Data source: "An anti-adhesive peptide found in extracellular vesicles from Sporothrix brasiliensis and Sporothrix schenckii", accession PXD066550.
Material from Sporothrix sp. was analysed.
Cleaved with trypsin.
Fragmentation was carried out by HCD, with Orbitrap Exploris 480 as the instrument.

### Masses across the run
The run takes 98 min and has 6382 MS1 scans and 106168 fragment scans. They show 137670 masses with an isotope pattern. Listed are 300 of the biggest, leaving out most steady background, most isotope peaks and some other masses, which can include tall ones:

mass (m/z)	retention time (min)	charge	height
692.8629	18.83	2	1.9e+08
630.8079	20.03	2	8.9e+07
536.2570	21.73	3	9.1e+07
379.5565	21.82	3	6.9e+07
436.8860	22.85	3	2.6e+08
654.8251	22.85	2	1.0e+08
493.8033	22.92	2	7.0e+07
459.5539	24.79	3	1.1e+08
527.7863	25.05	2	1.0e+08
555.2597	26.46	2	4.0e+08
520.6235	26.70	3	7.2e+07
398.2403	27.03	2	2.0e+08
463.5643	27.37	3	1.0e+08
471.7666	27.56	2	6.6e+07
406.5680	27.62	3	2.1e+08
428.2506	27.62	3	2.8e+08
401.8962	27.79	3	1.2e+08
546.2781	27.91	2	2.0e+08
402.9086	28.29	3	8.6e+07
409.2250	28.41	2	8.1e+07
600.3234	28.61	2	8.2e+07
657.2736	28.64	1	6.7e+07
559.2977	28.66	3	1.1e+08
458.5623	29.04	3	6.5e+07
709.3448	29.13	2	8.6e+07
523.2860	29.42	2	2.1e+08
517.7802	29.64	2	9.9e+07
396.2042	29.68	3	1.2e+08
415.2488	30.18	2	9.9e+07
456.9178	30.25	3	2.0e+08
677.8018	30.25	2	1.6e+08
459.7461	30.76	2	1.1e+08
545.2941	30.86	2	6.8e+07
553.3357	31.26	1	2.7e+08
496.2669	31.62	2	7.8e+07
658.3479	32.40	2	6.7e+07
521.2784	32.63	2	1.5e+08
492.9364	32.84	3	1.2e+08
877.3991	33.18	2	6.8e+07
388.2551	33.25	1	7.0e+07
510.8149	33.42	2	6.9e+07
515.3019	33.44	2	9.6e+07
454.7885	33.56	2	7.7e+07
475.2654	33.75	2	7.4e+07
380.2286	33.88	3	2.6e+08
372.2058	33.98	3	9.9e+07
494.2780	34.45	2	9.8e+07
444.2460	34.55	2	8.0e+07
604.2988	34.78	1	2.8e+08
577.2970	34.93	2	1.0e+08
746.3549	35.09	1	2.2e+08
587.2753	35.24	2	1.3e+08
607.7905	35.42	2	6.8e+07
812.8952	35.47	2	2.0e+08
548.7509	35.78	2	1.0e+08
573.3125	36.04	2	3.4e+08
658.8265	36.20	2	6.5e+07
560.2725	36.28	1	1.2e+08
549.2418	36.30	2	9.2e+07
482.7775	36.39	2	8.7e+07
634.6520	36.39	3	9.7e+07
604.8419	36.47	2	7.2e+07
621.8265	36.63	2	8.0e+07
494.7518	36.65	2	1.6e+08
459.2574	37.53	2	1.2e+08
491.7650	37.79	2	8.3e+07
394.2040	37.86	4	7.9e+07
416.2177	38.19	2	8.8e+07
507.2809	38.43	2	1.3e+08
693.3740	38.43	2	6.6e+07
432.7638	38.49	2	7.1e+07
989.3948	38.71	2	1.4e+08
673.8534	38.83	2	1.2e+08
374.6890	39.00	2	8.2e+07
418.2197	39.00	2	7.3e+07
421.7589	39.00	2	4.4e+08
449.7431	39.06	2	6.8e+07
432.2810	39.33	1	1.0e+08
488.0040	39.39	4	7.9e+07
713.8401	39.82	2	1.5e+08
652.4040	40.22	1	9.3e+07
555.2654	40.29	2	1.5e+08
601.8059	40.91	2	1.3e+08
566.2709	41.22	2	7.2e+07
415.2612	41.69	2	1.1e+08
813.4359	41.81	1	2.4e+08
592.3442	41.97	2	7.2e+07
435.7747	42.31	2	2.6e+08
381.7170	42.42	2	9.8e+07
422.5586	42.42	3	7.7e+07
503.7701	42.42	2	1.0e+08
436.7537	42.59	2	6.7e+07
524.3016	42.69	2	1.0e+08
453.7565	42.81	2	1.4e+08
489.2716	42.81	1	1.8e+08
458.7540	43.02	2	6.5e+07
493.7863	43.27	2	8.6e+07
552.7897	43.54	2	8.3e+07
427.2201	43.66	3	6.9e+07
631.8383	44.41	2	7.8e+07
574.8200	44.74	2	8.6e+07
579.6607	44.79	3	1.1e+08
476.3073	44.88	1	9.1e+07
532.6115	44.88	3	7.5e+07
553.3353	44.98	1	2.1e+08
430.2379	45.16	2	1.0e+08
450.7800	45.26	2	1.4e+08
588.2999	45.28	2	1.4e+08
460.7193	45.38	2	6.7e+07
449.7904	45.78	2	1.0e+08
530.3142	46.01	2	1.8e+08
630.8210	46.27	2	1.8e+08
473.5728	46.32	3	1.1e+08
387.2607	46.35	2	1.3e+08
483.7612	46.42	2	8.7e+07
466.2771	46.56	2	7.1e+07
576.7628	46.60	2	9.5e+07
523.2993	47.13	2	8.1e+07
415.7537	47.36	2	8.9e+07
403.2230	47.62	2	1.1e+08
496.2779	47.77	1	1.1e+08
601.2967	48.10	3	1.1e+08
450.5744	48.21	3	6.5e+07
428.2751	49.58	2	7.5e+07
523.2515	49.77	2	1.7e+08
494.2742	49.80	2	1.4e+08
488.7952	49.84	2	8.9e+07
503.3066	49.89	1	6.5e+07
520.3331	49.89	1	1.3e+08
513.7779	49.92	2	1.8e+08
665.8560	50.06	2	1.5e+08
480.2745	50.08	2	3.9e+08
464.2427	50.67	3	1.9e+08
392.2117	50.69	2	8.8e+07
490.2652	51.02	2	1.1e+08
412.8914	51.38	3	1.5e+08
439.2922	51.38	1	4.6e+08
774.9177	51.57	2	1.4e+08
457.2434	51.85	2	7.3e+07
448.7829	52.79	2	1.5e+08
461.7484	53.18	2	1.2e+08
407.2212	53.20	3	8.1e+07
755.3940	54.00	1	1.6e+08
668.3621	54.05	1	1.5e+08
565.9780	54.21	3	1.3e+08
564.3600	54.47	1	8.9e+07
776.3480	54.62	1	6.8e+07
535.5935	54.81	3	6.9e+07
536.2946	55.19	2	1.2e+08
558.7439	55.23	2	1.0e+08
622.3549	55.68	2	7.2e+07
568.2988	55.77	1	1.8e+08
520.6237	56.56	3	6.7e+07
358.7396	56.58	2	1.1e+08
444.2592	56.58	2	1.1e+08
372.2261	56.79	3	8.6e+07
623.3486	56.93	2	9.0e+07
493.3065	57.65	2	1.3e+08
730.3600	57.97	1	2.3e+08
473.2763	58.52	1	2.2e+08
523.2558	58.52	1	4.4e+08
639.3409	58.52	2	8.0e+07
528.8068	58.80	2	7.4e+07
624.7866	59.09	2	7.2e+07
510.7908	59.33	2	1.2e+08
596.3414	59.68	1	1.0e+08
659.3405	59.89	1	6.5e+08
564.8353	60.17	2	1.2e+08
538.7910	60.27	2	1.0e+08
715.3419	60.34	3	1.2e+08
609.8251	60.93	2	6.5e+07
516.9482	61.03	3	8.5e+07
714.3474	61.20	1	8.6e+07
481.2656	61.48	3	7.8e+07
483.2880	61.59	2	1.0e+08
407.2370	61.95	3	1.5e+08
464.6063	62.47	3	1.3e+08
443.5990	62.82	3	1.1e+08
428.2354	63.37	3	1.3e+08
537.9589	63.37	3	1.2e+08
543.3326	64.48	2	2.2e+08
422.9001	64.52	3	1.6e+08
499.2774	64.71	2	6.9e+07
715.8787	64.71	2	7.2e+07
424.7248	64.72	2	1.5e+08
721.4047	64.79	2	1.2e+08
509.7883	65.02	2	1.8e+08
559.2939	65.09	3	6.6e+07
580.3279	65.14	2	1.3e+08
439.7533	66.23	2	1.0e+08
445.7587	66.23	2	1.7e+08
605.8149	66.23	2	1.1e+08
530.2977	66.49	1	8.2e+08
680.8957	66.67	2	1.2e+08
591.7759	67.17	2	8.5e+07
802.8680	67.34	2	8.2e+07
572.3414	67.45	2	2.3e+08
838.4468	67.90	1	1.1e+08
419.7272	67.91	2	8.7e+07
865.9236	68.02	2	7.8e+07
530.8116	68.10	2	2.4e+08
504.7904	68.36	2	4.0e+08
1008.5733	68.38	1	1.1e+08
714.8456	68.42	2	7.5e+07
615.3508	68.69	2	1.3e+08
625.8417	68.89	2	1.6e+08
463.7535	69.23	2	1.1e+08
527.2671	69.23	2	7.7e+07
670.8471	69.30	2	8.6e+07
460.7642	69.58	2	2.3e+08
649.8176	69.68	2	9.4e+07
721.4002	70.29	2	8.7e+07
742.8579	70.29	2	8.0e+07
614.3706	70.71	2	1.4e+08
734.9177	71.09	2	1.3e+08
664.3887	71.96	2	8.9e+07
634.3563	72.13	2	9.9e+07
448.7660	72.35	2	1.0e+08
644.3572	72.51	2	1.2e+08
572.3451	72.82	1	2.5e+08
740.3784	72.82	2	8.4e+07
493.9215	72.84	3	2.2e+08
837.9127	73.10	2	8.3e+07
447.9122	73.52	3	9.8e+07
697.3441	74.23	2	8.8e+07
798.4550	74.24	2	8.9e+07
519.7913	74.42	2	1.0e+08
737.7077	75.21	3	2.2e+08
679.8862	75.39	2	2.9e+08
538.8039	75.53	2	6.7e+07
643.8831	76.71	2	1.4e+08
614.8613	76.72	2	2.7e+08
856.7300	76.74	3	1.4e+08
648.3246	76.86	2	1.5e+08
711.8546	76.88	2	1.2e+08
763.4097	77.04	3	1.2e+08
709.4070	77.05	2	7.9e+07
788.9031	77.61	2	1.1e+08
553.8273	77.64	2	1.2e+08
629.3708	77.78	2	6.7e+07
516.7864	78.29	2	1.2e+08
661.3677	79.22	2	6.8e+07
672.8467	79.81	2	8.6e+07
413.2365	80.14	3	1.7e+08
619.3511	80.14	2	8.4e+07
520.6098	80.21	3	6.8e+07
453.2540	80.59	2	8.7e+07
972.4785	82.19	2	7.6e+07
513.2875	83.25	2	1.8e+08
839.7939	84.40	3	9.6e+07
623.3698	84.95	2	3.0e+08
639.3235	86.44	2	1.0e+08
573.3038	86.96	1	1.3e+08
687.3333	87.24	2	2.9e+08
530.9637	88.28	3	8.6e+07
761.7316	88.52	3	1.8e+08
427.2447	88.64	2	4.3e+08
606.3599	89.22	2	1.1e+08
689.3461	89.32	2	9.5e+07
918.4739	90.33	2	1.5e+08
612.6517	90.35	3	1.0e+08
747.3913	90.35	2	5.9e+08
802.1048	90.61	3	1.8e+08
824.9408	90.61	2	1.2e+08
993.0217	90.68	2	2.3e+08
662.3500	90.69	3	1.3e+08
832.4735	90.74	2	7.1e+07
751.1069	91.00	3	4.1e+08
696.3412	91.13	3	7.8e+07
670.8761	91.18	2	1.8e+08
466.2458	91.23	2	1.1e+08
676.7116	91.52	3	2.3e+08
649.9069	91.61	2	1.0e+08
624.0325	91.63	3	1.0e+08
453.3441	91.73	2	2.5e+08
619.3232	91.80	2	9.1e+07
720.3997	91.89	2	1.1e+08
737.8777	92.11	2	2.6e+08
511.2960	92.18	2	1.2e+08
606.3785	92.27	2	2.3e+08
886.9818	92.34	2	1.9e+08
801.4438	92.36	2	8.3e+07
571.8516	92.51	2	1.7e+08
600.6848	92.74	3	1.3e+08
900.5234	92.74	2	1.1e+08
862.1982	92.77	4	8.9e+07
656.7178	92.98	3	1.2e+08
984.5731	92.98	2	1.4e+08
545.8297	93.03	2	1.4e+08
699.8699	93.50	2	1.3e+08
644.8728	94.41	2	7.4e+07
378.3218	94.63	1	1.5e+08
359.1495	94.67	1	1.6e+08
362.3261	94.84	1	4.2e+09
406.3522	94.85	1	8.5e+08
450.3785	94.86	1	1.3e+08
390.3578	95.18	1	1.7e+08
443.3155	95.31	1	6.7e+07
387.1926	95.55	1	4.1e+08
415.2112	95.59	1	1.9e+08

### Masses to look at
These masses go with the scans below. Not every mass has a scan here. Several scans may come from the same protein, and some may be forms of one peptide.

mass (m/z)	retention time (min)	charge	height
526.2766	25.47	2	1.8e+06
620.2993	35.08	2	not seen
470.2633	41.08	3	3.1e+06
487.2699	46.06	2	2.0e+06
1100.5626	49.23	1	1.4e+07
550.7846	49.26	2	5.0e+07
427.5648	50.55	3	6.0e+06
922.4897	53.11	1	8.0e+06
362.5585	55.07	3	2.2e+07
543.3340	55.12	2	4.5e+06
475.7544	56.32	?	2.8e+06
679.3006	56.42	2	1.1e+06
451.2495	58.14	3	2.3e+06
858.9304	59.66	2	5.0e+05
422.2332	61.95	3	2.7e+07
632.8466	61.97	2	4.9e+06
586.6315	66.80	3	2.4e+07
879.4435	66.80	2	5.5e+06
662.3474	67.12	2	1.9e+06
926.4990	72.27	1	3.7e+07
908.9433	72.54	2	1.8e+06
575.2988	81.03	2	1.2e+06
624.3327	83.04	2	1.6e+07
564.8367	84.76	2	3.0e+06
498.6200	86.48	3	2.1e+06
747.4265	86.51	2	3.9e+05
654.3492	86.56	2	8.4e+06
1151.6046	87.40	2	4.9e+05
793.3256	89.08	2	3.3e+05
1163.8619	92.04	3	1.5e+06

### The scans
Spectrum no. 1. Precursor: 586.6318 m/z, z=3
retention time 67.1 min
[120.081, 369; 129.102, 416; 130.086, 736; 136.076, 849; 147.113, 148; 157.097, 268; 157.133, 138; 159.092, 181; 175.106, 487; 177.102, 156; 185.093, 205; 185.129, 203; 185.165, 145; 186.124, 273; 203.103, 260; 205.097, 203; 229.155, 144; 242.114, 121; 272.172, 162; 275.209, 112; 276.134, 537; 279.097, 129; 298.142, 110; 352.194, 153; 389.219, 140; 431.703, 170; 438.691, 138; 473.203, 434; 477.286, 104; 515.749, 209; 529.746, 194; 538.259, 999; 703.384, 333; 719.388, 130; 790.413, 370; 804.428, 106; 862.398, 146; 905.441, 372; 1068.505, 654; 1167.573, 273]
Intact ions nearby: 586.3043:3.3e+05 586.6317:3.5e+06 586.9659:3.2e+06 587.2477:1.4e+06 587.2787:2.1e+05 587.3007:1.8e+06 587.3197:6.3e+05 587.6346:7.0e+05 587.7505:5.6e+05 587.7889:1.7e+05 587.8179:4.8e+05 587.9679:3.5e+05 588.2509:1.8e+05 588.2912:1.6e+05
Best hit: TTGFALVYDSPEAMKK (0.99)
From: 40S ribosomal protein S24 (SEUCBS140593_008819, A0ABP0CPS0, Sporothrix eucalyptigena)
Annotation: 147.11 y1, 275.21 y2, 477.29 y4, 703.38 y6, 352.19 y6^2+, 790.41 y7, 905.44 y8, 1068.51 y9, 1167.57 y10, 203.10 b2, 129.10 y1-H2O, 130.09 y1-NH3, 389.22 y3-NH3, 185.09 b2-H2O, 242.11 b3-H2O, 175.11 a2, 157.13 internal AL-CO, 177.10 internal GF-CO, 185.13 internal AL, 205.10 internal GF, 276.13 internal GFA, 279.10 internal YD, 298.14 internal PEA, 120.08 immonium F, 136.08 immonium Y

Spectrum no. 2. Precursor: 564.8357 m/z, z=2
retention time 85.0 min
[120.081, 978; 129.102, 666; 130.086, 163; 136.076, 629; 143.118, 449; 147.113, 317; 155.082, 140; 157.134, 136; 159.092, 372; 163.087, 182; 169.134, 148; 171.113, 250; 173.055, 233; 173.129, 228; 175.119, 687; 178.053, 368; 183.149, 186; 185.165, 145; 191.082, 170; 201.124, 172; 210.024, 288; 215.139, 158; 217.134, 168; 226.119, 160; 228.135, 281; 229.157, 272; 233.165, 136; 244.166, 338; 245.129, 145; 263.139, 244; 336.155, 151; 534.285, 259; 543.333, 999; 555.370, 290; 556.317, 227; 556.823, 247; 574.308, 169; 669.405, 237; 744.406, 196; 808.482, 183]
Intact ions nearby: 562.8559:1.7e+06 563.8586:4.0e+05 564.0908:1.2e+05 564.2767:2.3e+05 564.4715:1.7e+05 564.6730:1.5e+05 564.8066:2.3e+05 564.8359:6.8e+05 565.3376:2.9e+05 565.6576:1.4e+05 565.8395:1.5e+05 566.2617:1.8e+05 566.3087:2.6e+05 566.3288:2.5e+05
Best hit: [Carbamyl]-FIRNPLLGR (0.85) or anything else (0.15)
From: 40S ribosomal protein S24 (SEUCBS140593_008819, A0ABP0CPS0, Sporothrix eucalyptigena)
Annotation: 175.12 y1, 669.41 y6, 191.08 b1, 574.31 b4, 808.48 y7-NH3, 163.09 a1, 556.32 prec-NH3^2+, 120.08 immonium F, 556.82 prec-NH3^2+ isotope

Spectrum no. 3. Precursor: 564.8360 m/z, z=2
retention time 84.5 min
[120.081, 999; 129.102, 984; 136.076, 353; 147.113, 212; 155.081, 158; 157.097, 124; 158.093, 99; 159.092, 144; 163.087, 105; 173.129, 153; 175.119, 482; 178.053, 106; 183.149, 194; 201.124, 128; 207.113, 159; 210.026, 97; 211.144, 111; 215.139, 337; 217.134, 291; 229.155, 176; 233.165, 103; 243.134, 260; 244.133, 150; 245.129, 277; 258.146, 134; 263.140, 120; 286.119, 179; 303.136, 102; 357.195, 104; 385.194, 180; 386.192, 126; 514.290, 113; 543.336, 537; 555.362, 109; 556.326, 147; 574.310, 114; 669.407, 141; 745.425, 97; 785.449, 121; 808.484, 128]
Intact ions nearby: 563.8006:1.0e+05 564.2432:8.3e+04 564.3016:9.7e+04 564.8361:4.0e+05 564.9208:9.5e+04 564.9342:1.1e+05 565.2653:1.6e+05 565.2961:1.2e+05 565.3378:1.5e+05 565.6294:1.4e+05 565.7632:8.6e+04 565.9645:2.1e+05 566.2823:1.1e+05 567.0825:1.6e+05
Best hit: [Carbamyl]-FIRNPLLGR (0.35) or anything else (0.65)
From: 40S ribosomal protein S24 (SEUCBS140593_008819, A0ABP0CPS0, Sporothrix eucalyptigena), if the peptide is right
Annotation: 175.12 y1, 555.36 y5, 669.41 y6, 574.31 b4, 158.09 y1-NH3, 808.48 y7-NH3, 163.09 a1, 556.33 prec-NH3^2+, 120.08 immonium F

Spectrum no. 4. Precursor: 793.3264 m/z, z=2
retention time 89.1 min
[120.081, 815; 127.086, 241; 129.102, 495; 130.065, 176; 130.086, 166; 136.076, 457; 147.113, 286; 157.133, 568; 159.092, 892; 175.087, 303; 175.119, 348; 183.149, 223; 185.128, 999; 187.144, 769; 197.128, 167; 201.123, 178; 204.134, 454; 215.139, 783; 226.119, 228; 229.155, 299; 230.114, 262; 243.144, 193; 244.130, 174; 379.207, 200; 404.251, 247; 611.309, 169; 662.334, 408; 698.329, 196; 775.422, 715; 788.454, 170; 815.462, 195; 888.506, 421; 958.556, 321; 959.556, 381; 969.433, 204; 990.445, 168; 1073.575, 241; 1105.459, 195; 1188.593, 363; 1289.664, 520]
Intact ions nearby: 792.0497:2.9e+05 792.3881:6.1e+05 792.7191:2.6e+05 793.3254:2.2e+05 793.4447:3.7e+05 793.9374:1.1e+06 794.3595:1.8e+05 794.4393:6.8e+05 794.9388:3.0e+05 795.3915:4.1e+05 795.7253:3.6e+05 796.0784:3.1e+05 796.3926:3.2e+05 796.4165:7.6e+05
Best hit: FWM[Oxidation]DEYGFDGFR (0.90)
From: 1,4-alpha-glucan-branching enzyme (GLC3, A0ABP0BD58, Sporothrix eucalyptigena)
Annotation: 175.12 y1, 379.21 y3, 698.33 y6, 990.45 y8, 1105.46 y9, 120.08 immonium F, 136.08 immonium Y, 159.09 immonium W
Likely also present: IALTDNAIIEESLGK, charge 2, m/z 793.93; its peaks: 147.11 y1, 185.13 b2, 204.13 y2, 404.25 y4, 662.33 y6, 775.42 y7, 888.51 y8, 1289.66 y12

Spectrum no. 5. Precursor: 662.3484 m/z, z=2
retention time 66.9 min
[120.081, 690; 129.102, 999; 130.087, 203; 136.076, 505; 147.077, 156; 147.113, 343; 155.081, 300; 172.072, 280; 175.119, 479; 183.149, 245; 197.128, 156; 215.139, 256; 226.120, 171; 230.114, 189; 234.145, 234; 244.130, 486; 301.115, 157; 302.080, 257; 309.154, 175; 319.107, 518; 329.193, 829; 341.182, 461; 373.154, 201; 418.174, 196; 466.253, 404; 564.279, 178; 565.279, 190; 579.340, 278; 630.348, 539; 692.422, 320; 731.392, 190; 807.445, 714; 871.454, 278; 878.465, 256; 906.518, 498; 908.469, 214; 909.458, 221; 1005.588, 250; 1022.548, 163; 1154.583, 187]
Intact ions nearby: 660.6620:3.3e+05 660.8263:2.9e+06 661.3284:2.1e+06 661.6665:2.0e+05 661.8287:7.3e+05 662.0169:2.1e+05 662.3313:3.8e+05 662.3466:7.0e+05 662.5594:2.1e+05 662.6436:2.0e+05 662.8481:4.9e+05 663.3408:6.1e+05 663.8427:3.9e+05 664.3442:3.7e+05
Best hit: [Carbamyl]-QM[Oxidation]VVDILHPGR (0.90)
From: 40S ribosomal protein S24 (SEUCBS140593_008819, A0ABP0CPS0, Sporothrix eucalyptigena)
Annotation: 175.12 y1, 329.19 y3, 466.25 y4, 579.34 y5, 692.42 y6, 807.45 y7, 906.52 y8, 1005.59 y9, 172.07 b1, 319.11 b2, 418.17 b3, 302.08 b2-NH3, 630.35 prec-CH4SO^2+

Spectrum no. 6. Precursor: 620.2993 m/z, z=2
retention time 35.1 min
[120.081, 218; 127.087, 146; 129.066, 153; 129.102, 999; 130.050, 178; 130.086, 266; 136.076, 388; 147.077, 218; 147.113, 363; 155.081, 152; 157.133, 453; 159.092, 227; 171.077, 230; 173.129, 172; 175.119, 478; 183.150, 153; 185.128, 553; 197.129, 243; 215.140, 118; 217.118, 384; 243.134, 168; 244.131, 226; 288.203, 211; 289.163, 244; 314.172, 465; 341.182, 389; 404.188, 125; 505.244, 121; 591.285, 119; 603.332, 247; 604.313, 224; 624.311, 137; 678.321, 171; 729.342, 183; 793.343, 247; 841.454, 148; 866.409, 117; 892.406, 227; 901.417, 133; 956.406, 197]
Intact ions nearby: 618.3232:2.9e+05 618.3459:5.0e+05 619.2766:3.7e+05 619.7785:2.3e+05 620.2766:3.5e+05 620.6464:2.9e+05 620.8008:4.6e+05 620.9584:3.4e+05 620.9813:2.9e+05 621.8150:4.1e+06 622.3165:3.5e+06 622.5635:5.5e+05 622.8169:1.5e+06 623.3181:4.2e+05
Best hit: ALVYDSPEAM[Oxidation]K (0.98)
From: 40S ribosomal protein S24 (SEUCBS140593_008819, A0ABP0CPS0, Sporothrix eucalyptigena)
Annotation: 147.11 y1, 591.29 y5, 678.32 y6, 793.34 y7, 956.41 y8, 185.13 b2, 129.10 y1-H2O, 130.09 y1-NH3, 729.34 y7-CH4SO, 892.41 y8-CH4SO, 157.13 a2, 136.08 immonium Y

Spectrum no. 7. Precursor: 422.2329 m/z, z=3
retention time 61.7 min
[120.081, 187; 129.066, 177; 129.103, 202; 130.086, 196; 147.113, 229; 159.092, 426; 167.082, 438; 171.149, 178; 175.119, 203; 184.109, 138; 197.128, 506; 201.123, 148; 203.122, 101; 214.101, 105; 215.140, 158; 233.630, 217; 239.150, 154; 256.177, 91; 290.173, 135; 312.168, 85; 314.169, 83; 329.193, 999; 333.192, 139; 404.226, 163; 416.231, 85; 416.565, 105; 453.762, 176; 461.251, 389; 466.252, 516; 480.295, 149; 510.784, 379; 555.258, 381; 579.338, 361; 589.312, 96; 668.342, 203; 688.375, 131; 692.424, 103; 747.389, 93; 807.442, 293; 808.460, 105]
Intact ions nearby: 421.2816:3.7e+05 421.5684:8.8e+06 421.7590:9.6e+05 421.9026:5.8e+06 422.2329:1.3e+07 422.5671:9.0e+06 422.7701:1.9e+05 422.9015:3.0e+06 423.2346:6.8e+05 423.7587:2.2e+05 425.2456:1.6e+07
Relative to scan 5, this peptide measures about 59.01 Da lighter. Shared peaks include that scan's y1, y3, y4, y5, y6 and y7.
Best hit: QMVVDILHPGR (0.99)
From: 40S ribosomal protein S24 (SEUCBS140593_008819, A0ABP0CPS0, Sporothrix eucalyptigena)
Annotation: 175.12 y1, 329.19 y3, 466.25 y4, 233.63 y4^2+, 579.34 y5, 290.17 y5^2+, 692.42 y6, 807.44 y7, 404.23 y7^2+, 453.76 y8^2+, 312.17 y3-NH3, 555.26 b5-H2O, 668.34 b6-H2O, 416.23 prec-H2O^3+, 314.17 internal VVD, 416.57 prec-H2O^3+ isotope

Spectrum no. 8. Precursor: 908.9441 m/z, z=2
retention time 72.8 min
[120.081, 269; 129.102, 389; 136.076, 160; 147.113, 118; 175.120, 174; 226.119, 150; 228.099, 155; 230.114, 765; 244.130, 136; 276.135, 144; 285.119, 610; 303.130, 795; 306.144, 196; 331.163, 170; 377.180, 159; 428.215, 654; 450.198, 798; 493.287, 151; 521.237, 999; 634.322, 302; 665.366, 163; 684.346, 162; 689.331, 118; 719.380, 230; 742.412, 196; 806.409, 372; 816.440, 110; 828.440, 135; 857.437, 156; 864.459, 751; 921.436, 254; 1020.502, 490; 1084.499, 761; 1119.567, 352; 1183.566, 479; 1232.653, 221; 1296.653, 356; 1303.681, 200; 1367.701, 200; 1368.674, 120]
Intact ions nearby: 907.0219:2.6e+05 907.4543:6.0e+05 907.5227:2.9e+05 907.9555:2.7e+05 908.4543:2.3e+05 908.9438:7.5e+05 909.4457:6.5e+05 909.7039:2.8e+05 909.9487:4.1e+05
Best hit: [Carbamyl]-TTGFALVYDSPEAM[Oxidation]KK (0.90)
From: 40S ribosomal protein S24 (SEUCBS140593_008819, A0ABP0CPS0, Sporothrix eucalyptigena)
Annotation: 147.11 y1, 493.29 y4, 719.38 y6, 806.41 y7, 921.44 y8, 1084.50 y9, 1183.57 y10, 1296.65 y11, 1367.70 y12, 684.35 y12^2+, 303.13 b3, 450.20 b4, 521.24 b5, 634.32 b6, 129.10 y1-H2O, 742.41 y7-CH4SO, 857.44 y8-CH4SO, 1020.50 y9-CH4SO, 1119.57 y10-CH4SO, 1232.65 y11-CH4SO, 228.10 b2-H2O, 285.12 b3-H2O, 276.14 internal M[Oxidation]K, 306.14 internal TGF, 377.18 internal TGFA, 120.08 immonium F, 136.08 immonium Y

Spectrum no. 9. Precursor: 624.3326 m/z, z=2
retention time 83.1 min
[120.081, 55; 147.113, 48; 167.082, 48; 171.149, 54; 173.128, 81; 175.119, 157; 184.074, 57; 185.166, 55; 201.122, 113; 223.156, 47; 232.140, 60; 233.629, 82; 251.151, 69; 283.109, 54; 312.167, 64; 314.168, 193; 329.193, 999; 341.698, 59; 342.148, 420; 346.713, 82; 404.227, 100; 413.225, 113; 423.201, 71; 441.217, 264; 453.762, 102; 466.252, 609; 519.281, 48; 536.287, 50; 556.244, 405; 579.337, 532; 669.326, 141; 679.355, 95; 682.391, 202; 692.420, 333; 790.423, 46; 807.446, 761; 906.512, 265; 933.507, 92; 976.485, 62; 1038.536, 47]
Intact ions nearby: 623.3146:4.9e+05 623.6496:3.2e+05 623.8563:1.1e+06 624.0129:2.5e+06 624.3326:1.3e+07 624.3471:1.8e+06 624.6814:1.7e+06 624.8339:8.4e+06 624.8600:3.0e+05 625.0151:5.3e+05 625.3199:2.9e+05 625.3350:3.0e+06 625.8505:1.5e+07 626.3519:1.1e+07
Relative to scan 7, the neutral mass is about 17.03 Da lighter. Recurring here: that scan's y1, y3, y4, y5, y6, y7, y7^2+ and y8^2+.
Best hit: [Gln->pyro-Glu]-QMVVDILHPGR (0.99)
From: 40S ribosomal protein S24 (SEUCBS140593_008819, A0ABP0CPS0, Sporothrix eucalyptigena)
Annotation: 175.12 y1, 232.14 y2, 329.19 y3, 466.25 y4, 579.34 y5, 692.42 y6, 346.71 y6^2+, 807.45 y7, 404.23 y7^2+, 906.51 y8, 453.76 y8^2+, 342.15 b3, 441.22 b4, 556.24 b5, 669.33 b6, 312.17 y3-NH3, 790.42 y7-NH3, 413.23 a4, 223.16 internal LH-CO, 251.15 internal LH, 314.17 internal VVD

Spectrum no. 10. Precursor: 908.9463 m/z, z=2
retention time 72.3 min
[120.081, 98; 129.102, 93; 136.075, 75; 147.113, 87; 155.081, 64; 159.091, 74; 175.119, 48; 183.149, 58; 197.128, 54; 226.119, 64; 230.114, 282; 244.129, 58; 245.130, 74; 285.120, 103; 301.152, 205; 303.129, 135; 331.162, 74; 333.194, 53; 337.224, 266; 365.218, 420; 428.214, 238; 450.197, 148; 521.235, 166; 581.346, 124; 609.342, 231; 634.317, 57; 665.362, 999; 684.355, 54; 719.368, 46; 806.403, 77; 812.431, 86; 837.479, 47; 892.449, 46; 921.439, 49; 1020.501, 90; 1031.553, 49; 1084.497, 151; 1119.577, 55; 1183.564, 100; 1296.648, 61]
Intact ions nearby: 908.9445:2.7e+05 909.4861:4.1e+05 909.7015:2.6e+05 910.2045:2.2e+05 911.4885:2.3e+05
Same precursor as scan 8. Recurring here: scan 8's b6, y1, y6, y7, y8, y9, y10 and y11.
Best hit: [Carbamyl]-TTGFALVYDSPEAM[Oxidation]KK (0.85) or anything else (0.15)
From: 40S ribosomal protein S24 (SEUCBS140593_008819, A0ABP0CPS0, Sporothrix eucalyptigena)
Annotation: 147.11 y1, 719.37 y6, 806.40 y7, 921.44 y8, 1084.50 y9, 1183.56 y10, 1296.65 y11, 303.13 b3, 450.20 b4, 521.24 b5, 634.32 b6, 129.10 y1-H2O, 1020.50 y9-CH4SO, 285.12 b3-H2O, 120.08 immonium F, 136.08 immonium Y

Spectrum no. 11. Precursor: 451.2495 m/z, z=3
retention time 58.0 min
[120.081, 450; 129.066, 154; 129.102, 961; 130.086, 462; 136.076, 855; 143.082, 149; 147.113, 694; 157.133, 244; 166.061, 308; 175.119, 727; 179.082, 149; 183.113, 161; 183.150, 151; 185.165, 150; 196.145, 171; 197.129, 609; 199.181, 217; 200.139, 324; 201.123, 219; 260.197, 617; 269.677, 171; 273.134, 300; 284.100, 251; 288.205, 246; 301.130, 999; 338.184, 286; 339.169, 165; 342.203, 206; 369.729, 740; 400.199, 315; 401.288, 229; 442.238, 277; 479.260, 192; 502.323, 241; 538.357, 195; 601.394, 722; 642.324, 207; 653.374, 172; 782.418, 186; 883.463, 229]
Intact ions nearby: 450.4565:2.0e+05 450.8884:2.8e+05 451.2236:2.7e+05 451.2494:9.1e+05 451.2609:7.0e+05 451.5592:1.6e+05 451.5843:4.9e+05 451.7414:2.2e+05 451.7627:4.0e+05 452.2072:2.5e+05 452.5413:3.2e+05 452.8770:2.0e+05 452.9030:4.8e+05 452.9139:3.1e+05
Best hit: QLNLTEDHLLR (0.99)
From: 1,4-alpha-glucan-branching enzyme (GLC3, A0ABP0BD58, Sporothrix eucalyptigena)
Annotation: 175.12 y1, 288.21 y2, 401.29 y3, 269.68 y4^2+, 653.37 y5, 782.42 y6, 883.46 y7, 442.24 y7^2+, 338.18 b3-H2O, 339.17 b3-NH3

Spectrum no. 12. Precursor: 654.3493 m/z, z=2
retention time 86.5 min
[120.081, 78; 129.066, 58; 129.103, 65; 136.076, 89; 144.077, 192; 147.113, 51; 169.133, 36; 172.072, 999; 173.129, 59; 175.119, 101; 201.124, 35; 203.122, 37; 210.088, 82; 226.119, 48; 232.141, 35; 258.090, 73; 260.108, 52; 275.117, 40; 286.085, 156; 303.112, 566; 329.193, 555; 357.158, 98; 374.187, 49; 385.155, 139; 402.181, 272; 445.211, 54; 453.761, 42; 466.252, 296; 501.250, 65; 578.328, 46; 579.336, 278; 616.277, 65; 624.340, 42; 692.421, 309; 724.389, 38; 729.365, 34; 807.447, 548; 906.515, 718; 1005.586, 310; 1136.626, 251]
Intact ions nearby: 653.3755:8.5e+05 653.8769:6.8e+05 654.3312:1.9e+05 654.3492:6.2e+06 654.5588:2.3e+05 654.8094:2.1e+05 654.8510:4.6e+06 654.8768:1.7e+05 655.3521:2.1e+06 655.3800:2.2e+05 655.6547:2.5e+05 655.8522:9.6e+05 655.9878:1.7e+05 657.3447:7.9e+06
Relative to scan 5, the neutral mass is about 16.00 Da lighter. The peaks in common include scan 5's y1, y3, y4, y5, y6, y7, y8 and y9. Shifted by that mass: that scan's b2 to 303.11, b3 to 402.18.
Best hit: [Carbamyl]-QMVVDILHPGR (0.85) or anything else (0.15)
From: 40S ribosomal protein S24 (SEUCBS140593_008819, A0ABP0CPS0, Sporothrix eucalyptigena)
Annotation: 175.12 y1, 232.14 y2, 329.19 y3, 466.25 y4, 579.34 y5, 692.42 y6, 807.45 y7, 906.52 y8, 453.76 y8^2+, 1005.59 y9, 1136.63 y10, 172.07 b1, 303.11 b2, 402.18 b3, 501.25 b4, 616.28 b5, 729.37 b6, 286.09 b2-NH3, 385.16 b3-NH3, 144.08 a1, 275.12 a2, 374.19 a3, 445.21 internal MVVD

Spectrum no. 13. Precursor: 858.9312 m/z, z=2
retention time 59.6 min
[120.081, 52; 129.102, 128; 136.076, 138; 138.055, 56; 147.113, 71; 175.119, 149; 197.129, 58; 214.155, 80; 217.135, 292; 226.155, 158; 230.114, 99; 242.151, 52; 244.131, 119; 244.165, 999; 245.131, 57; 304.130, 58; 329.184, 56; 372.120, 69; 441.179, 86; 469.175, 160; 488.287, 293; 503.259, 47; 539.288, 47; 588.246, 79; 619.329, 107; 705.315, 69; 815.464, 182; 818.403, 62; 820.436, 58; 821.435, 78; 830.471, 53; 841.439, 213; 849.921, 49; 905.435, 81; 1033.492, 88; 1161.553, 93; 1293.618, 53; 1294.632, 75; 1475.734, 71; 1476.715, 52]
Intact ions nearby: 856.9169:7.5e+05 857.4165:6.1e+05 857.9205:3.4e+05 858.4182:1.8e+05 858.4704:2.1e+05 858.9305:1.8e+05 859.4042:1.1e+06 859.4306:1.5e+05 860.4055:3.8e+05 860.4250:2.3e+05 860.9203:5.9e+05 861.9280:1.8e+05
Best hit: QISNLQQSISDAEQR (0.99)
From: Keratin, type II cytoskeletal 1 (KRT1, P04264, Homo sapiens) (or a close relative), a common contaminant
Annotation: 175.12 y1, 503.26 y4, 705.32 y6, 818.40 y7, 905.44 y8, 1033.49 y9, 1161.55 y10, 242.15 b2, 329.18 b3, 539.29 b5-NH3, 214.16 a2, 849.92 prec-H2O^2+

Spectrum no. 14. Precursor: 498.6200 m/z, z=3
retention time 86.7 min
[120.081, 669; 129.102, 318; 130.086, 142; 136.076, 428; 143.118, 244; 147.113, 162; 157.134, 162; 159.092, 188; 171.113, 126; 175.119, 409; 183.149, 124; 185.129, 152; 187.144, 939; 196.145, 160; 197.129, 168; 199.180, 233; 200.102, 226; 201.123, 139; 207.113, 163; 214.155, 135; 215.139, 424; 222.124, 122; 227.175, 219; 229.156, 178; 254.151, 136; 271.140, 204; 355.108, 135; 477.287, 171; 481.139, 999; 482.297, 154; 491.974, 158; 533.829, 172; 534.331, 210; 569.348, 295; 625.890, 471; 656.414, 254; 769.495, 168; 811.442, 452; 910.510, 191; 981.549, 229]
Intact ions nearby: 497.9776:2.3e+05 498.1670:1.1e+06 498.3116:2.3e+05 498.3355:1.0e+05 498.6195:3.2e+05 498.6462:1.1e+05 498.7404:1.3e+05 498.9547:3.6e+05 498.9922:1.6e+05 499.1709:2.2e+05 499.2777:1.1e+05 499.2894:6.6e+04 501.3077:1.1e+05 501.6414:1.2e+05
Best hit: SLIAQAVSELHLGR (0.90)
From: Coatomer subunit epsilon (SEUCBS140593_003705, A0ABP0BH19, Sporothrix eucalyptigena)
Annotation: 175.12 y1, 811.44 y7, 910.51 y8, 981.55 y9, 201.12 b2

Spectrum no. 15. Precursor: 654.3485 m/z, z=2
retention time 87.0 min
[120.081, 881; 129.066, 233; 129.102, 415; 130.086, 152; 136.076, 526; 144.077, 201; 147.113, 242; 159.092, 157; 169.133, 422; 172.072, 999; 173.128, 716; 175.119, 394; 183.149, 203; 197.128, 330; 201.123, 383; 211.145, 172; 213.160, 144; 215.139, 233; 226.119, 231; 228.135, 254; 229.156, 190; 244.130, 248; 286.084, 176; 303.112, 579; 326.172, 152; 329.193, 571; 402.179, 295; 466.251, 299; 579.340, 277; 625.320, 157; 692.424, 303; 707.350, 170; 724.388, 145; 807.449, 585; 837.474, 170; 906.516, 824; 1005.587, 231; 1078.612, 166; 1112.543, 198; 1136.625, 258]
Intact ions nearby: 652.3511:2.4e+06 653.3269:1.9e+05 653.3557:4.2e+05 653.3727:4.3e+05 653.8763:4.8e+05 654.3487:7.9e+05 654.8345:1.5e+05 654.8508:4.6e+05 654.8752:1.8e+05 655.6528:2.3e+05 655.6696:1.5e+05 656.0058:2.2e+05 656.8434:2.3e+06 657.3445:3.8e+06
The same precursor as scan 12. Recurring here: that scan's y3, y4, y5, y6, y7, y8, y9 and y10.
Best hit: [Carbamyl]-QMVVDILHPGR (0.90)
From: 40S ribosomal protein S24 (SEUCBS140593_008819, A0ABP0CPS0, Sporothrix eucalyptigena)
Annotation: 175.12 y1, 329.19 y3, 466.25 y4, 579.34 y5, 692.42 y6, 807.45 y7, 906.52 y8, 1005.59 y9, 1136.63 y10, 172.07 b1, 303.11 b2, 402.18 b3, 286.08 b2-NH3, 144.08 a1

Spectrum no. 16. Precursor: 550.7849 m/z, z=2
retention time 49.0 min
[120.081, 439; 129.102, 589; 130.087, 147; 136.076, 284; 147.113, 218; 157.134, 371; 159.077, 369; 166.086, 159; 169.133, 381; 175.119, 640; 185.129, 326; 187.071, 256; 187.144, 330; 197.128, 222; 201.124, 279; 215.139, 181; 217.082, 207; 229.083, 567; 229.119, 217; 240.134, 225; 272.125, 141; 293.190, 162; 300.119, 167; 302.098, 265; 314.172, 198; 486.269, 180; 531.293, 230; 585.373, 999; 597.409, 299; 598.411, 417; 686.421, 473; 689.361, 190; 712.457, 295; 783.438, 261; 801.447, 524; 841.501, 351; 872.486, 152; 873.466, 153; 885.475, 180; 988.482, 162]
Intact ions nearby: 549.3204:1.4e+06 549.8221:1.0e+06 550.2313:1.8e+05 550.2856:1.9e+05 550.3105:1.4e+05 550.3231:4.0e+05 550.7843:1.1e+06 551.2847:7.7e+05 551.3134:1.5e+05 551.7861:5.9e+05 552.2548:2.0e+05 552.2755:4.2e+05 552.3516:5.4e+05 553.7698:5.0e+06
Best hit: [Acetyl]-ADADTPVTLR (0.99)
From: 40S ribosomal protein S24 (SEUCBS140593_008819, A0ABP0CPS0, Sporothrix eucalyptigena)
Annotation: 175.12 y1, 585.37 y5, 293.19 y5^2+, 686.42 y6, 801.45 y7, 872.49 y8, 229.08 b2, 300.12 b3, 783.44 y7-H2O, 272.13 a3, 302.10 internal DAD

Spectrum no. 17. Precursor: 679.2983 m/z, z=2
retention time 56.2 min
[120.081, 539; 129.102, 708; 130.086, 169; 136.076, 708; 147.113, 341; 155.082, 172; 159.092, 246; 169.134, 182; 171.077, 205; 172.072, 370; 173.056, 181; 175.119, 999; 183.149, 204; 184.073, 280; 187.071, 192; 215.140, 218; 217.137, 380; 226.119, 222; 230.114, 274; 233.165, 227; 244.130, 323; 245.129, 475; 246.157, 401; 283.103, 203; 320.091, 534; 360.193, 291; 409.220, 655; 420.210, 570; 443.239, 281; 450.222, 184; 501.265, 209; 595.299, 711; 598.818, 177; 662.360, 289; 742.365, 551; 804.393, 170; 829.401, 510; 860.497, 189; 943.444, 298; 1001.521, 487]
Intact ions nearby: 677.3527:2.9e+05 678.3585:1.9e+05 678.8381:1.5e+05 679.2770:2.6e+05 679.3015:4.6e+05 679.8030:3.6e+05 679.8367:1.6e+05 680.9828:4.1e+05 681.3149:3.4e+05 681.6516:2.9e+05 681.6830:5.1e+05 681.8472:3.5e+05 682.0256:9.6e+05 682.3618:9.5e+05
Best hit: EGNNNSFWYAR (0.99)
From: 1,4-alpha-glucan-branching enzyme (GLC3, A0ABP0BD58, Sporothrix eucalyptigena)
Annotation: 175.12 y1, 246.16 y2, 409.22 y3, 595.30 y4, 742.37 y5, 829.40 y6, 943.44 y7, 187.07 b2, 283.10 b3-H2O, 172.07 internal GN, 120.08 immonium F, 136.08 immonium Y, 159.09 immonium W

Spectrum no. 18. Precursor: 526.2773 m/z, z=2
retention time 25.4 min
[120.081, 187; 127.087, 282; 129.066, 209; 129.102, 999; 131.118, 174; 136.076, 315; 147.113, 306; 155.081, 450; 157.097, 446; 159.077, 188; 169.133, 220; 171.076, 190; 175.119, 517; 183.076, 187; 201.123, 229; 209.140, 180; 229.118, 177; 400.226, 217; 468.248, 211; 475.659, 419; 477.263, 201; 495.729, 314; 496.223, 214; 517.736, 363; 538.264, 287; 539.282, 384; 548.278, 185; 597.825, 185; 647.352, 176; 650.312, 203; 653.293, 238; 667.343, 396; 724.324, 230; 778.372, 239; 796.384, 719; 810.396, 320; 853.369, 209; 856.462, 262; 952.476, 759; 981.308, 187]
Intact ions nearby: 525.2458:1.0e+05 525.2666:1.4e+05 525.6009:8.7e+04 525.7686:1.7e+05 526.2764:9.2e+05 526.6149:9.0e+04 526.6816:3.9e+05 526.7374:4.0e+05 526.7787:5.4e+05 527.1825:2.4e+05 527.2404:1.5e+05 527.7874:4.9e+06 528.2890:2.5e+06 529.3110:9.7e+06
Best hit: VGVEQAGTYK (0.99)
From: 1,4-alpha-glucan-branching enzyme (GLC3, A0ABP0BD58, Sporothrix eucalyptigena)
Annotation: 147.11 y1, 468.25 y4, 539.28 y5, 667.34 y6, 796.38 y7, 952.48 y9, 157.10 b2, 650.31 y6-NH3, 778.37 y7-H2O, 129.10 a2, 129.07 internal AG, 159.08 internal GT, 201.12 internal VE-CO, 229.12 internal VE, 136.08 immonium Y

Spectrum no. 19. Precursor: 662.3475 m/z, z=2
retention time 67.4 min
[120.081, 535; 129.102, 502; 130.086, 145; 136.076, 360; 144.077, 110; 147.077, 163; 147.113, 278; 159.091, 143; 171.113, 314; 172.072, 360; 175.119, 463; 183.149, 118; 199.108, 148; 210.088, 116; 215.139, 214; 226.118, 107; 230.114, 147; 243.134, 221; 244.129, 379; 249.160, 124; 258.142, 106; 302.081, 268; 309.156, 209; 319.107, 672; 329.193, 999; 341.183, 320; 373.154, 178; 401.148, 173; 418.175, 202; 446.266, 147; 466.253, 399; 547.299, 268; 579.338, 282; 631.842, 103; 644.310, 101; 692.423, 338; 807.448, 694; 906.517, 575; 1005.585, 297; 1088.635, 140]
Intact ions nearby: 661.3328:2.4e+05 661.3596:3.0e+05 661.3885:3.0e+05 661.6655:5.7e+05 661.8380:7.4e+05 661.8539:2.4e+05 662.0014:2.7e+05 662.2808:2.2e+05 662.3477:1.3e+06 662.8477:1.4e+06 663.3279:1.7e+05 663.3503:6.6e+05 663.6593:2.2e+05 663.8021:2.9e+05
The same precursor as scan 5. The peaks in common include scan 5's y1, y3, y4, y5, y6, y7, y8 and y9.
Best hit: [Carbamyl]-QM[Oxidation]VVDILHPGR (0.85) or anything else (0.15)
From: 40S ribosomal protein S24 (SEUCBS140593_008819, A0ABP0CPS0, Sporothrix eucalyptigena)
Annotation: 175.12 y1, 329.19 y3, 466.25 y4, 579.34 y5, 692.42 y6, 807.45 y7, 906.52 y8, 1005.59 y9, 172.07 b1, 319.11 b2, 418.18 b3, 302.08 b2-NH3, 401.15 b3-NH3, 144.08 a1

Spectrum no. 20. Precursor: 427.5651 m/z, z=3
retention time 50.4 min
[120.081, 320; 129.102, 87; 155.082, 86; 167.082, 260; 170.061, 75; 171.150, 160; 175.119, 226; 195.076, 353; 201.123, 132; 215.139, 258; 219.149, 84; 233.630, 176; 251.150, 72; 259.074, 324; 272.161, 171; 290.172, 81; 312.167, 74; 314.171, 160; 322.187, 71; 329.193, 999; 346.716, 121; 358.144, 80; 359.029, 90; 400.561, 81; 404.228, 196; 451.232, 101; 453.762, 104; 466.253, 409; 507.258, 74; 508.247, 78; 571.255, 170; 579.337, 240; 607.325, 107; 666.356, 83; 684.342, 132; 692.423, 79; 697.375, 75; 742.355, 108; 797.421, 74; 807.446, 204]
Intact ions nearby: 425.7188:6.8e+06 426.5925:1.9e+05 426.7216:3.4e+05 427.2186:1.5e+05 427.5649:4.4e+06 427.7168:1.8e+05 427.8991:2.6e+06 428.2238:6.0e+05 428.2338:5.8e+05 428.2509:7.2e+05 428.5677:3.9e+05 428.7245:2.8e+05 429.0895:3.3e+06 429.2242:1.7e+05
Against scan 7, this peptide measures about 16.00 Da heavier. The peaks in common include that scan's y4, y4^2+, y5, y5^2+, y6, y7, y7^2+ and y8^2+.
Best hit: QM[Oxidation]VVDILHPGR (0.99)
From: 40S ribosomal protein S24 (SEUCBS140593_008819, A0ABP0CPS0, Sporothrix eucalyptigena)
Annotation: 175.12 y1, 329.19 y3, 466.25 y4, 233.63 y4^2+, 579.34 y5, 290.17 y5^2+, 692.42 y6, 346.72 y6^2+, 807.45 y7, 404.23 y7^2+, 453.76 y8^2+, 312.17 y3-NH3, 259.07 b2-NH3, 358.14 b3-NH3, 571.26 b5-H2O, 684.34 b6-H2O, 797.42 b7-H2O, 155.08 internal PG, 251.15 internal LH, 314.17 internal VVD

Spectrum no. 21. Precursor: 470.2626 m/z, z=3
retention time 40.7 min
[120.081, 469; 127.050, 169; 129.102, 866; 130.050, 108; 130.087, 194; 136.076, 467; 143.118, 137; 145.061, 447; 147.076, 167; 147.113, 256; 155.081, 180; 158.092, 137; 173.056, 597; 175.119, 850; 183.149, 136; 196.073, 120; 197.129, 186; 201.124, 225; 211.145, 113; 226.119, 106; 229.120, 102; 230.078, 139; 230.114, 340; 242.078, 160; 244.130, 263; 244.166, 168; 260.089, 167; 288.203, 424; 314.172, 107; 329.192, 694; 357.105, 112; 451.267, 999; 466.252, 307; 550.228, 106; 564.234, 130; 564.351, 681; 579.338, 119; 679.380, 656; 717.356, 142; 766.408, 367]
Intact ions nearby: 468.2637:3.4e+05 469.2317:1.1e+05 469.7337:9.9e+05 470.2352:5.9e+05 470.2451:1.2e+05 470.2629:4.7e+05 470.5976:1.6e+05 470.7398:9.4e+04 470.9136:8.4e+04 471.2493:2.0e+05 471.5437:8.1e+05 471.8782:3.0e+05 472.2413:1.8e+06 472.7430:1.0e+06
Compared with scan 20, the neutral mass is about 128.09 Da heavier. The peaks in common include that scan's y1, y3, y4 and y5.
Best hit: KQM[Oxidation]VVDILHPGR (0.90)
From: 40S ribosomal protein S24 (SEUCBS140593_008819, A0ABP0CPS0, Sporothrix eucalyptigena)
Annotation: 175.12 y1, 329.19 y3, 466.25 y4, 579.34 y5, 717.36 b6, 158.09 y1-NH3, 120.08 b2-H2O^2+, 314.17 internal VVD

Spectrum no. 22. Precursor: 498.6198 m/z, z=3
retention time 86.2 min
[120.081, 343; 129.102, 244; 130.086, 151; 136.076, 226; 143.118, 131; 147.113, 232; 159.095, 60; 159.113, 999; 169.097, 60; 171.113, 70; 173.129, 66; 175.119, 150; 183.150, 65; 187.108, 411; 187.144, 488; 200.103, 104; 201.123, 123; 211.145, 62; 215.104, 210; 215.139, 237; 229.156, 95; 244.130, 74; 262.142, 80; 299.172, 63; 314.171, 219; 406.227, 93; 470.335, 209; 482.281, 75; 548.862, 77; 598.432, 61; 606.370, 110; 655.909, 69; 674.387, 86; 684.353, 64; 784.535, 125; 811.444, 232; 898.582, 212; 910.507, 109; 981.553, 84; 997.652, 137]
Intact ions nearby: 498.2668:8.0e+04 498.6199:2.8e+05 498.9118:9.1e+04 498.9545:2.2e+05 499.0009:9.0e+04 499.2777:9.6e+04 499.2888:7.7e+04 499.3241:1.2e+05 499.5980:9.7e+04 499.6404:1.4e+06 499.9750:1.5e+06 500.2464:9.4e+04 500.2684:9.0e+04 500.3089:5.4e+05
Same precursor as scan 14. Shared peaks include scan 14's b2, y1, y7, y8 and y9.
Best hit: SLIAQAVSELHLGR (0.90)
From: Coatomer subunit epsilon (SEUCBS140593_003705, A0ABP0BH19, Sporothrix eucalyptigena)
Annotation: 175.12 y1, 482.28 y4, 811.44 y7, 406.23 y7^2+, 910.51 y8, 981.55 y9, 201.12 b2, 173.13 a2

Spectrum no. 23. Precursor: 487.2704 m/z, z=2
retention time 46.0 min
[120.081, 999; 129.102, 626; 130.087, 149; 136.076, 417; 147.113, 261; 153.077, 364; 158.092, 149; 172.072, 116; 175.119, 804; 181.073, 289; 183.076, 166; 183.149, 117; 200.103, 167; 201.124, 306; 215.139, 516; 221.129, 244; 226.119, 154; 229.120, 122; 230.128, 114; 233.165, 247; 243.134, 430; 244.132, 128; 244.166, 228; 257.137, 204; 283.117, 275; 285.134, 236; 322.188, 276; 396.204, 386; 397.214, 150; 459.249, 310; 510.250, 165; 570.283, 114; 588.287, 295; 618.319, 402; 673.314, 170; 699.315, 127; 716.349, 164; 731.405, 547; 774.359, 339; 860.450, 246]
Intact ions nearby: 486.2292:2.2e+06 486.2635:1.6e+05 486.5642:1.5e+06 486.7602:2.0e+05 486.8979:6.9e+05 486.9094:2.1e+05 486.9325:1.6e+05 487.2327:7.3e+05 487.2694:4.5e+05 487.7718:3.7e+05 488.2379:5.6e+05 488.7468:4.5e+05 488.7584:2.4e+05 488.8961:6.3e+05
Best hit: IEISELNR (0.75) or anything else (0.25)
From: Keratin, type II cytoskeletal 1 (KRT1, P04264, Homo sapiens) (or a close relative), a common contaminant, if the peptide is right
Annotation: 175.12 y1, 618.32 y5, 731.41 y6, 860.45 y7, 243.13 b2, 158.09 y1-NH3, 215.14 a2

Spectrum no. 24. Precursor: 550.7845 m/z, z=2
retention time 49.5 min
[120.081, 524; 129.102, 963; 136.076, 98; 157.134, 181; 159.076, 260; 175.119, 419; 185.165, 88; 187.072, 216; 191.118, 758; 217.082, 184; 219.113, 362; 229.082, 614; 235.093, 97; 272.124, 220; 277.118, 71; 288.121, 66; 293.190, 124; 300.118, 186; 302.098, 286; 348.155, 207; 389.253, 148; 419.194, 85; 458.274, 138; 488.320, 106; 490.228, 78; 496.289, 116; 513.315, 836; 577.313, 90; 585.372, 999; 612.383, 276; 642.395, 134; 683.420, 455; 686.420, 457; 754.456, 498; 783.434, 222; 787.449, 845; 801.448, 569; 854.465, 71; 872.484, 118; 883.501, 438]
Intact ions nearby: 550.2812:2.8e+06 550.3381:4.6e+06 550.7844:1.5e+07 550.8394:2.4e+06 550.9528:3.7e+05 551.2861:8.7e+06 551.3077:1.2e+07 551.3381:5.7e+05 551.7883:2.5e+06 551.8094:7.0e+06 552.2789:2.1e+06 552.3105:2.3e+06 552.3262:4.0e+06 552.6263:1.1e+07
The same precursor as scan 16. Recurring here: that scan's b2, b3, y1, y5, y5^2+, y6, y7 and y8.
Best hit: [Acetyl]-ADADTPVTLR (0.99)
From: 40S ribosomal protein S24 (SEUCBS140593_008819, A0ABP0CPS0, Sporothrix eucalyptigena)
Annotation: 175.12 y1, 389.25 y3, 488.32 y4, 585.37 y5, 293.19 y5^2+, 686.42 y6, 801.45 y7, 872.48 y8, 229.08 b2, 300.12 b3, 783.43 y7-H2O, 272.12 a3, 288.12 internal ADT, 302.10 internal DAD

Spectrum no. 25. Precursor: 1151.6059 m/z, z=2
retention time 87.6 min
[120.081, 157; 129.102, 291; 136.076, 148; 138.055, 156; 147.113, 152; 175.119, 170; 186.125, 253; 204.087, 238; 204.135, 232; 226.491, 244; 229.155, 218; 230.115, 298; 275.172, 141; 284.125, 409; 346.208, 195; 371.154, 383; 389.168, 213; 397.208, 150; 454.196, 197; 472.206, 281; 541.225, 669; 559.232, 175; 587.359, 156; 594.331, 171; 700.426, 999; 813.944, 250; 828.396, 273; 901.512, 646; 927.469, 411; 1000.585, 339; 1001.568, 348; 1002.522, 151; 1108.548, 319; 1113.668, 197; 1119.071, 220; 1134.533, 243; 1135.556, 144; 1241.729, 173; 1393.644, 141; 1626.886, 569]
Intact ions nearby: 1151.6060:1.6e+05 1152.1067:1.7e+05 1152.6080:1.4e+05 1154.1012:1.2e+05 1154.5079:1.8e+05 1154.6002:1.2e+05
Best hit: LAESASDN[Deamidated]ATVQIVGGTVLQAAGK as its M+1 isotope (0.85) or LAESASDNATVQIVGGTVLQAAGK as its M+2 isotope (0.05)
From: Coatomer subunit epsilon (SEUCBS140593_003705, A0ABP0BH19, Sporothrix eucalyptigena)
Annotation (top candidate): 147.11 y1, 204.14 y2, 275.17 y3, 346.21 y4, 587.36 y6, 901.51 y10, 1000.59 y11, 1113.67 y12, 1241.73 y13, 129.10 y1-H2O, 186.13 y2-H2O

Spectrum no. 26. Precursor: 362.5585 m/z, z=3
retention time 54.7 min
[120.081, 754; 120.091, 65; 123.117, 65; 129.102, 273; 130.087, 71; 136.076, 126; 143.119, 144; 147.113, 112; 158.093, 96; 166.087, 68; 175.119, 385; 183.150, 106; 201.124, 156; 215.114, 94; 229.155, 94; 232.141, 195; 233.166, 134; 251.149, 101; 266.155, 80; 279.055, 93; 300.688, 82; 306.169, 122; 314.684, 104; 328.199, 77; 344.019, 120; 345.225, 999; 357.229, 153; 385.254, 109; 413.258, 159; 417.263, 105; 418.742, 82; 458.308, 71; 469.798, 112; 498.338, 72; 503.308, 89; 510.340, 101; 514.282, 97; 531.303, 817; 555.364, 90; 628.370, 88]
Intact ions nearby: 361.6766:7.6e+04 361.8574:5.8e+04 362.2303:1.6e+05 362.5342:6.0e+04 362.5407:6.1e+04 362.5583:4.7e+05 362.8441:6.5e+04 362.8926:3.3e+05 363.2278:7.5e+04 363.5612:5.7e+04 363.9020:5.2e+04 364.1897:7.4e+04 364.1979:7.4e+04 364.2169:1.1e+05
Best hit: FIRNPLLGR (0.99)
From: 40S ribosomal protein S24 (SEUCBS140593_008819, A0ABP0CPS0, Sporothrix eucalyptigena)
Annotation: 175.12 y1, 232.14 y2, 345.23 y3, 458.31 y4, 555.36 y5, 413.26 y7^2+, 469.80 y8^2+, 417.26 b3, 531.30 b4, 266.16 b4^2+, 314.68 b5^2+, 158.09 y1-NH3, 215.11 y2-NH3, 328.20 y3-NH3, 514.28 b4-NH3, 306.17 b5-NH3^2+, 233.17 a2, 503.31 a4, 120.08 immonium F

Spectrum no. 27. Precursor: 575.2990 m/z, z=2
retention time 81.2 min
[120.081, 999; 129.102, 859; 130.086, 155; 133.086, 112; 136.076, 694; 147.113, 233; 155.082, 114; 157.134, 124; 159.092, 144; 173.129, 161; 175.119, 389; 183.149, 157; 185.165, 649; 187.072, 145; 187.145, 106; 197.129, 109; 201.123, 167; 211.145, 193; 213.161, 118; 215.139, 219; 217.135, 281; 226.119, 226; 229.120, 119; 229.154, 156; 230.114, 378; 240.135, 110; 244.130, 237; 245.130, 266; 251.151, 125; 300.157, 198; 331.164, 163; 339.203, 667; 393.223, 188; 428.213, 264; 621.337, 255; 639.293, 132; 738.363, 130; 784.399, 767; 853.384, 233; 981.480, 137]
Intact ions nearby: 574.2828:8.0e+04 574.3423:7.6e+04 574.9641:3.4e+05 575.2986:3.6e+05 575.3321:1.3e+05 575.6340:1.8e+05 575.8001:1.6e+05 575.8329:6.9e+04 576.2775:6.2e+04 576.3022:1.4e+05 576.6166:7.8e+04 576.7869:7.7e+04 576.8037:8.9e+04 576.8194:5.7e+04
Best hit: no confident match

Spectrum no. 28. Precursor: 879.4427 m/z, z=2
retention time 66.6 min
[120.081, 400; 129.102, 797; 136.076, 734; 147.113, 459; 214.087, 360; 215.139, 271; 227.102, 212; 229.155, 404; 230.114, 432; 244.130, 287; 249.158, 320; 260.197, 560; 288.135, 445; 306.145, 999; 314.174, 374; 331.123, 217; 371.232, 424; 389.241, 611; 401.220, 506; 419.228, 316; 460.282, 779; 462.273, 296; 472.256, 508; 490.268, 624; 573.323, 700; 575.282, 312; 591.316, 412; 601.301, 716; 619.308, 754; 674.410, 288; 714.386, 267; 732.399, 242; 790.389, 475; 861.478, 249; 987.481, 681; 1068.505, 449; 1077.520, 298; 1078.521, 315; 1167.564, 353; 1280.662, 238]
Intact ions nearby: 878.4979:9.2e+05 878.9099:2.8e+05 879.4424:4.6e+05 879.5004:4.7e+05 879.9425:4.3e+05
Best hit: no confident match

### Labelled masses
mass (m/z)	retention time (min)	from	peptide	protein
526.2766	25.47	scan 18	VGVEQAGTYK	GLC3
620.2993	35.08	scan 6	ALVYDSPEAM[Oxidation]K	40S ribosomal protein S24 (A0ABP0CPS0)
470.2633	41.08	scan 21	KQM[Oxidation]VVDILHPGR	40S ribosomal protein S24 (A0ABP0CPS0)
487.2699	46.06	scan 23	IEISELNR (uncertain)	KRT1 of Homo sapiens (or a close relative), a contaminant, if the peptide is right
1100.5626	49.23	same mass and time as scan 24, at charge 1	[Acetyl]-ADADTPVTLR	40S ribosomal protein S24 (A0ABP0CPS0)
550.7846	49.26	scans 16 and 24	[Acetyl]-ADADTPVTLR	40S ribosomal protein S24 (A0ABP0CPS0)
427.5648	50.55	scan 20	QM[Oxidation]VVDILHPGR	40S ribosomal protein S24 (A0ABP0CPS0)
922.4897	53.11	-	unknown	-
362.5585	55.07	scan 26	FIRNPLLGR	40S ribosomal protein S24 (A0ABP0CPS0)
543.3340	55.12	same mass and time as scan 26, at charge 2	FIRNPLLGR	40S ribosomal protein S24 (A0ABP0CPS0)
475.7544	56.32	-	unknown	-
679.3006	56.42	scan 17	EGNNNSFWYAR	GLC3
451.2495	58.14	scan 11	QLNLTEDHLLR	GLC3
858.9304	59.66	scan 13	QISNLQQSISDAEQR	KRT1 of Homo sapiens (or a close relative), a contaminant
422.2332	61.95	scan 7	QMVVDILHPGR	40S ribosomal protein S24 (A0ABP0CPS0)
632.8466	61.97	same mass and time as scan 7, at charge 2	QMVVDILHPGR	40S ribosomal protein S24 (A0ABP0CPS0)
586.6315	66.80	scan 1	TTGFALVYDSPEAMKK	40S ribosomal protein S24 (A0ABP0CPS0)
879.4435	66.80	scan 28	unknown	-
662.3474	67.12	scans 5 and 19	[Carbamyl]-QM[Oxidation]VVDILHPGR	40S ribosomal protein S24 (A0ABP0CPS0)
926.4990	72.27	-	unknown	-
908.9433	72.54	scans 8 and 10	[Carbamyl]-TTGFALVYDSPEAM[Oxidation]KK	40S ribosomal protein S24 (A0ABP0CPS0)
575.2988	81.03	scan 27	unknown	-
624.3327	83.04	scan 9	[Gln->pyro-Glu]-QMVVDILHPGR	40S ribosomal protein S24 (A0ABP0CPS0)
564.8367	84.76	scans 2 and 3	[Carbamyl]-FIRNPLLGR	40S ribosomal protein S24 (A0ABP0CPS0)
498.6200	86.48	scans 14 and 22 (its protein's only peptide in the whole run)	SLIAQAVSELHLGR	Coatomer subunit epsilon (A0ABP0BH19) (rests on one peptide)
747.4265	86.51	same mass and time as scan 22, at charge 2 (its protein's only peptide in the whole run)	SLIAQAVSELHLGR	Coatomer subunit epsilon (A0ABP0BH19) (rests on one peptide)
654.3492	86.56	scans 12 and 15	[Carbamyl]-QMVVDILHPGR	40S ribosomal protein S24 (A0ABP0CPS0)
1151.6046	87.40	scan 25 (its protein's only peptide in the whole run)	LAESASDN[Deamidated]ATVQIVGGTVLQAAGK as its M+1 isotope	Coatomer subunit epsilon (A0ABP0BH19) (rests on one peptide)
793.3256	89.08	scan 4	FWM[Oxidation]DEYGFDGFR	GLC3
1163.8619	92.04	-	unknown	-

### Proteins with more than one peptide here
- Scans 1, 2, 5, 6, 7, 8, 9, 10, 12, 15, 16, 19, 20, 21, 24 and 26: 6 peptides of 40S ribosomal protein S24 (SEUCBS140593_008819, A0ABP0CPS0, Sporothrix eucalyptigena). These scans cover residues 2-11, 15-35 and 72-87 of its 136 residues. Scan 3 may belong here too.
- Scans 4, 11, 17 and 18: 4 peptides of 1,4-alpha-glucan-branching enzyme (GLC3, A0ABP0BD58, Sporothrix eucalyptigena). These scans cover residues 338-349, 548-558, 560-570 and 632-641 of its 695 residues.
- Scans 14, 22 and 25: 2 peptides of Coatomer subunit epsilon (SEUCBS140593_003705, A0ABP0BH19, Sporothrix eucalyptigena). These scans cover residues 94-117 and 205-218 of its 294 residues.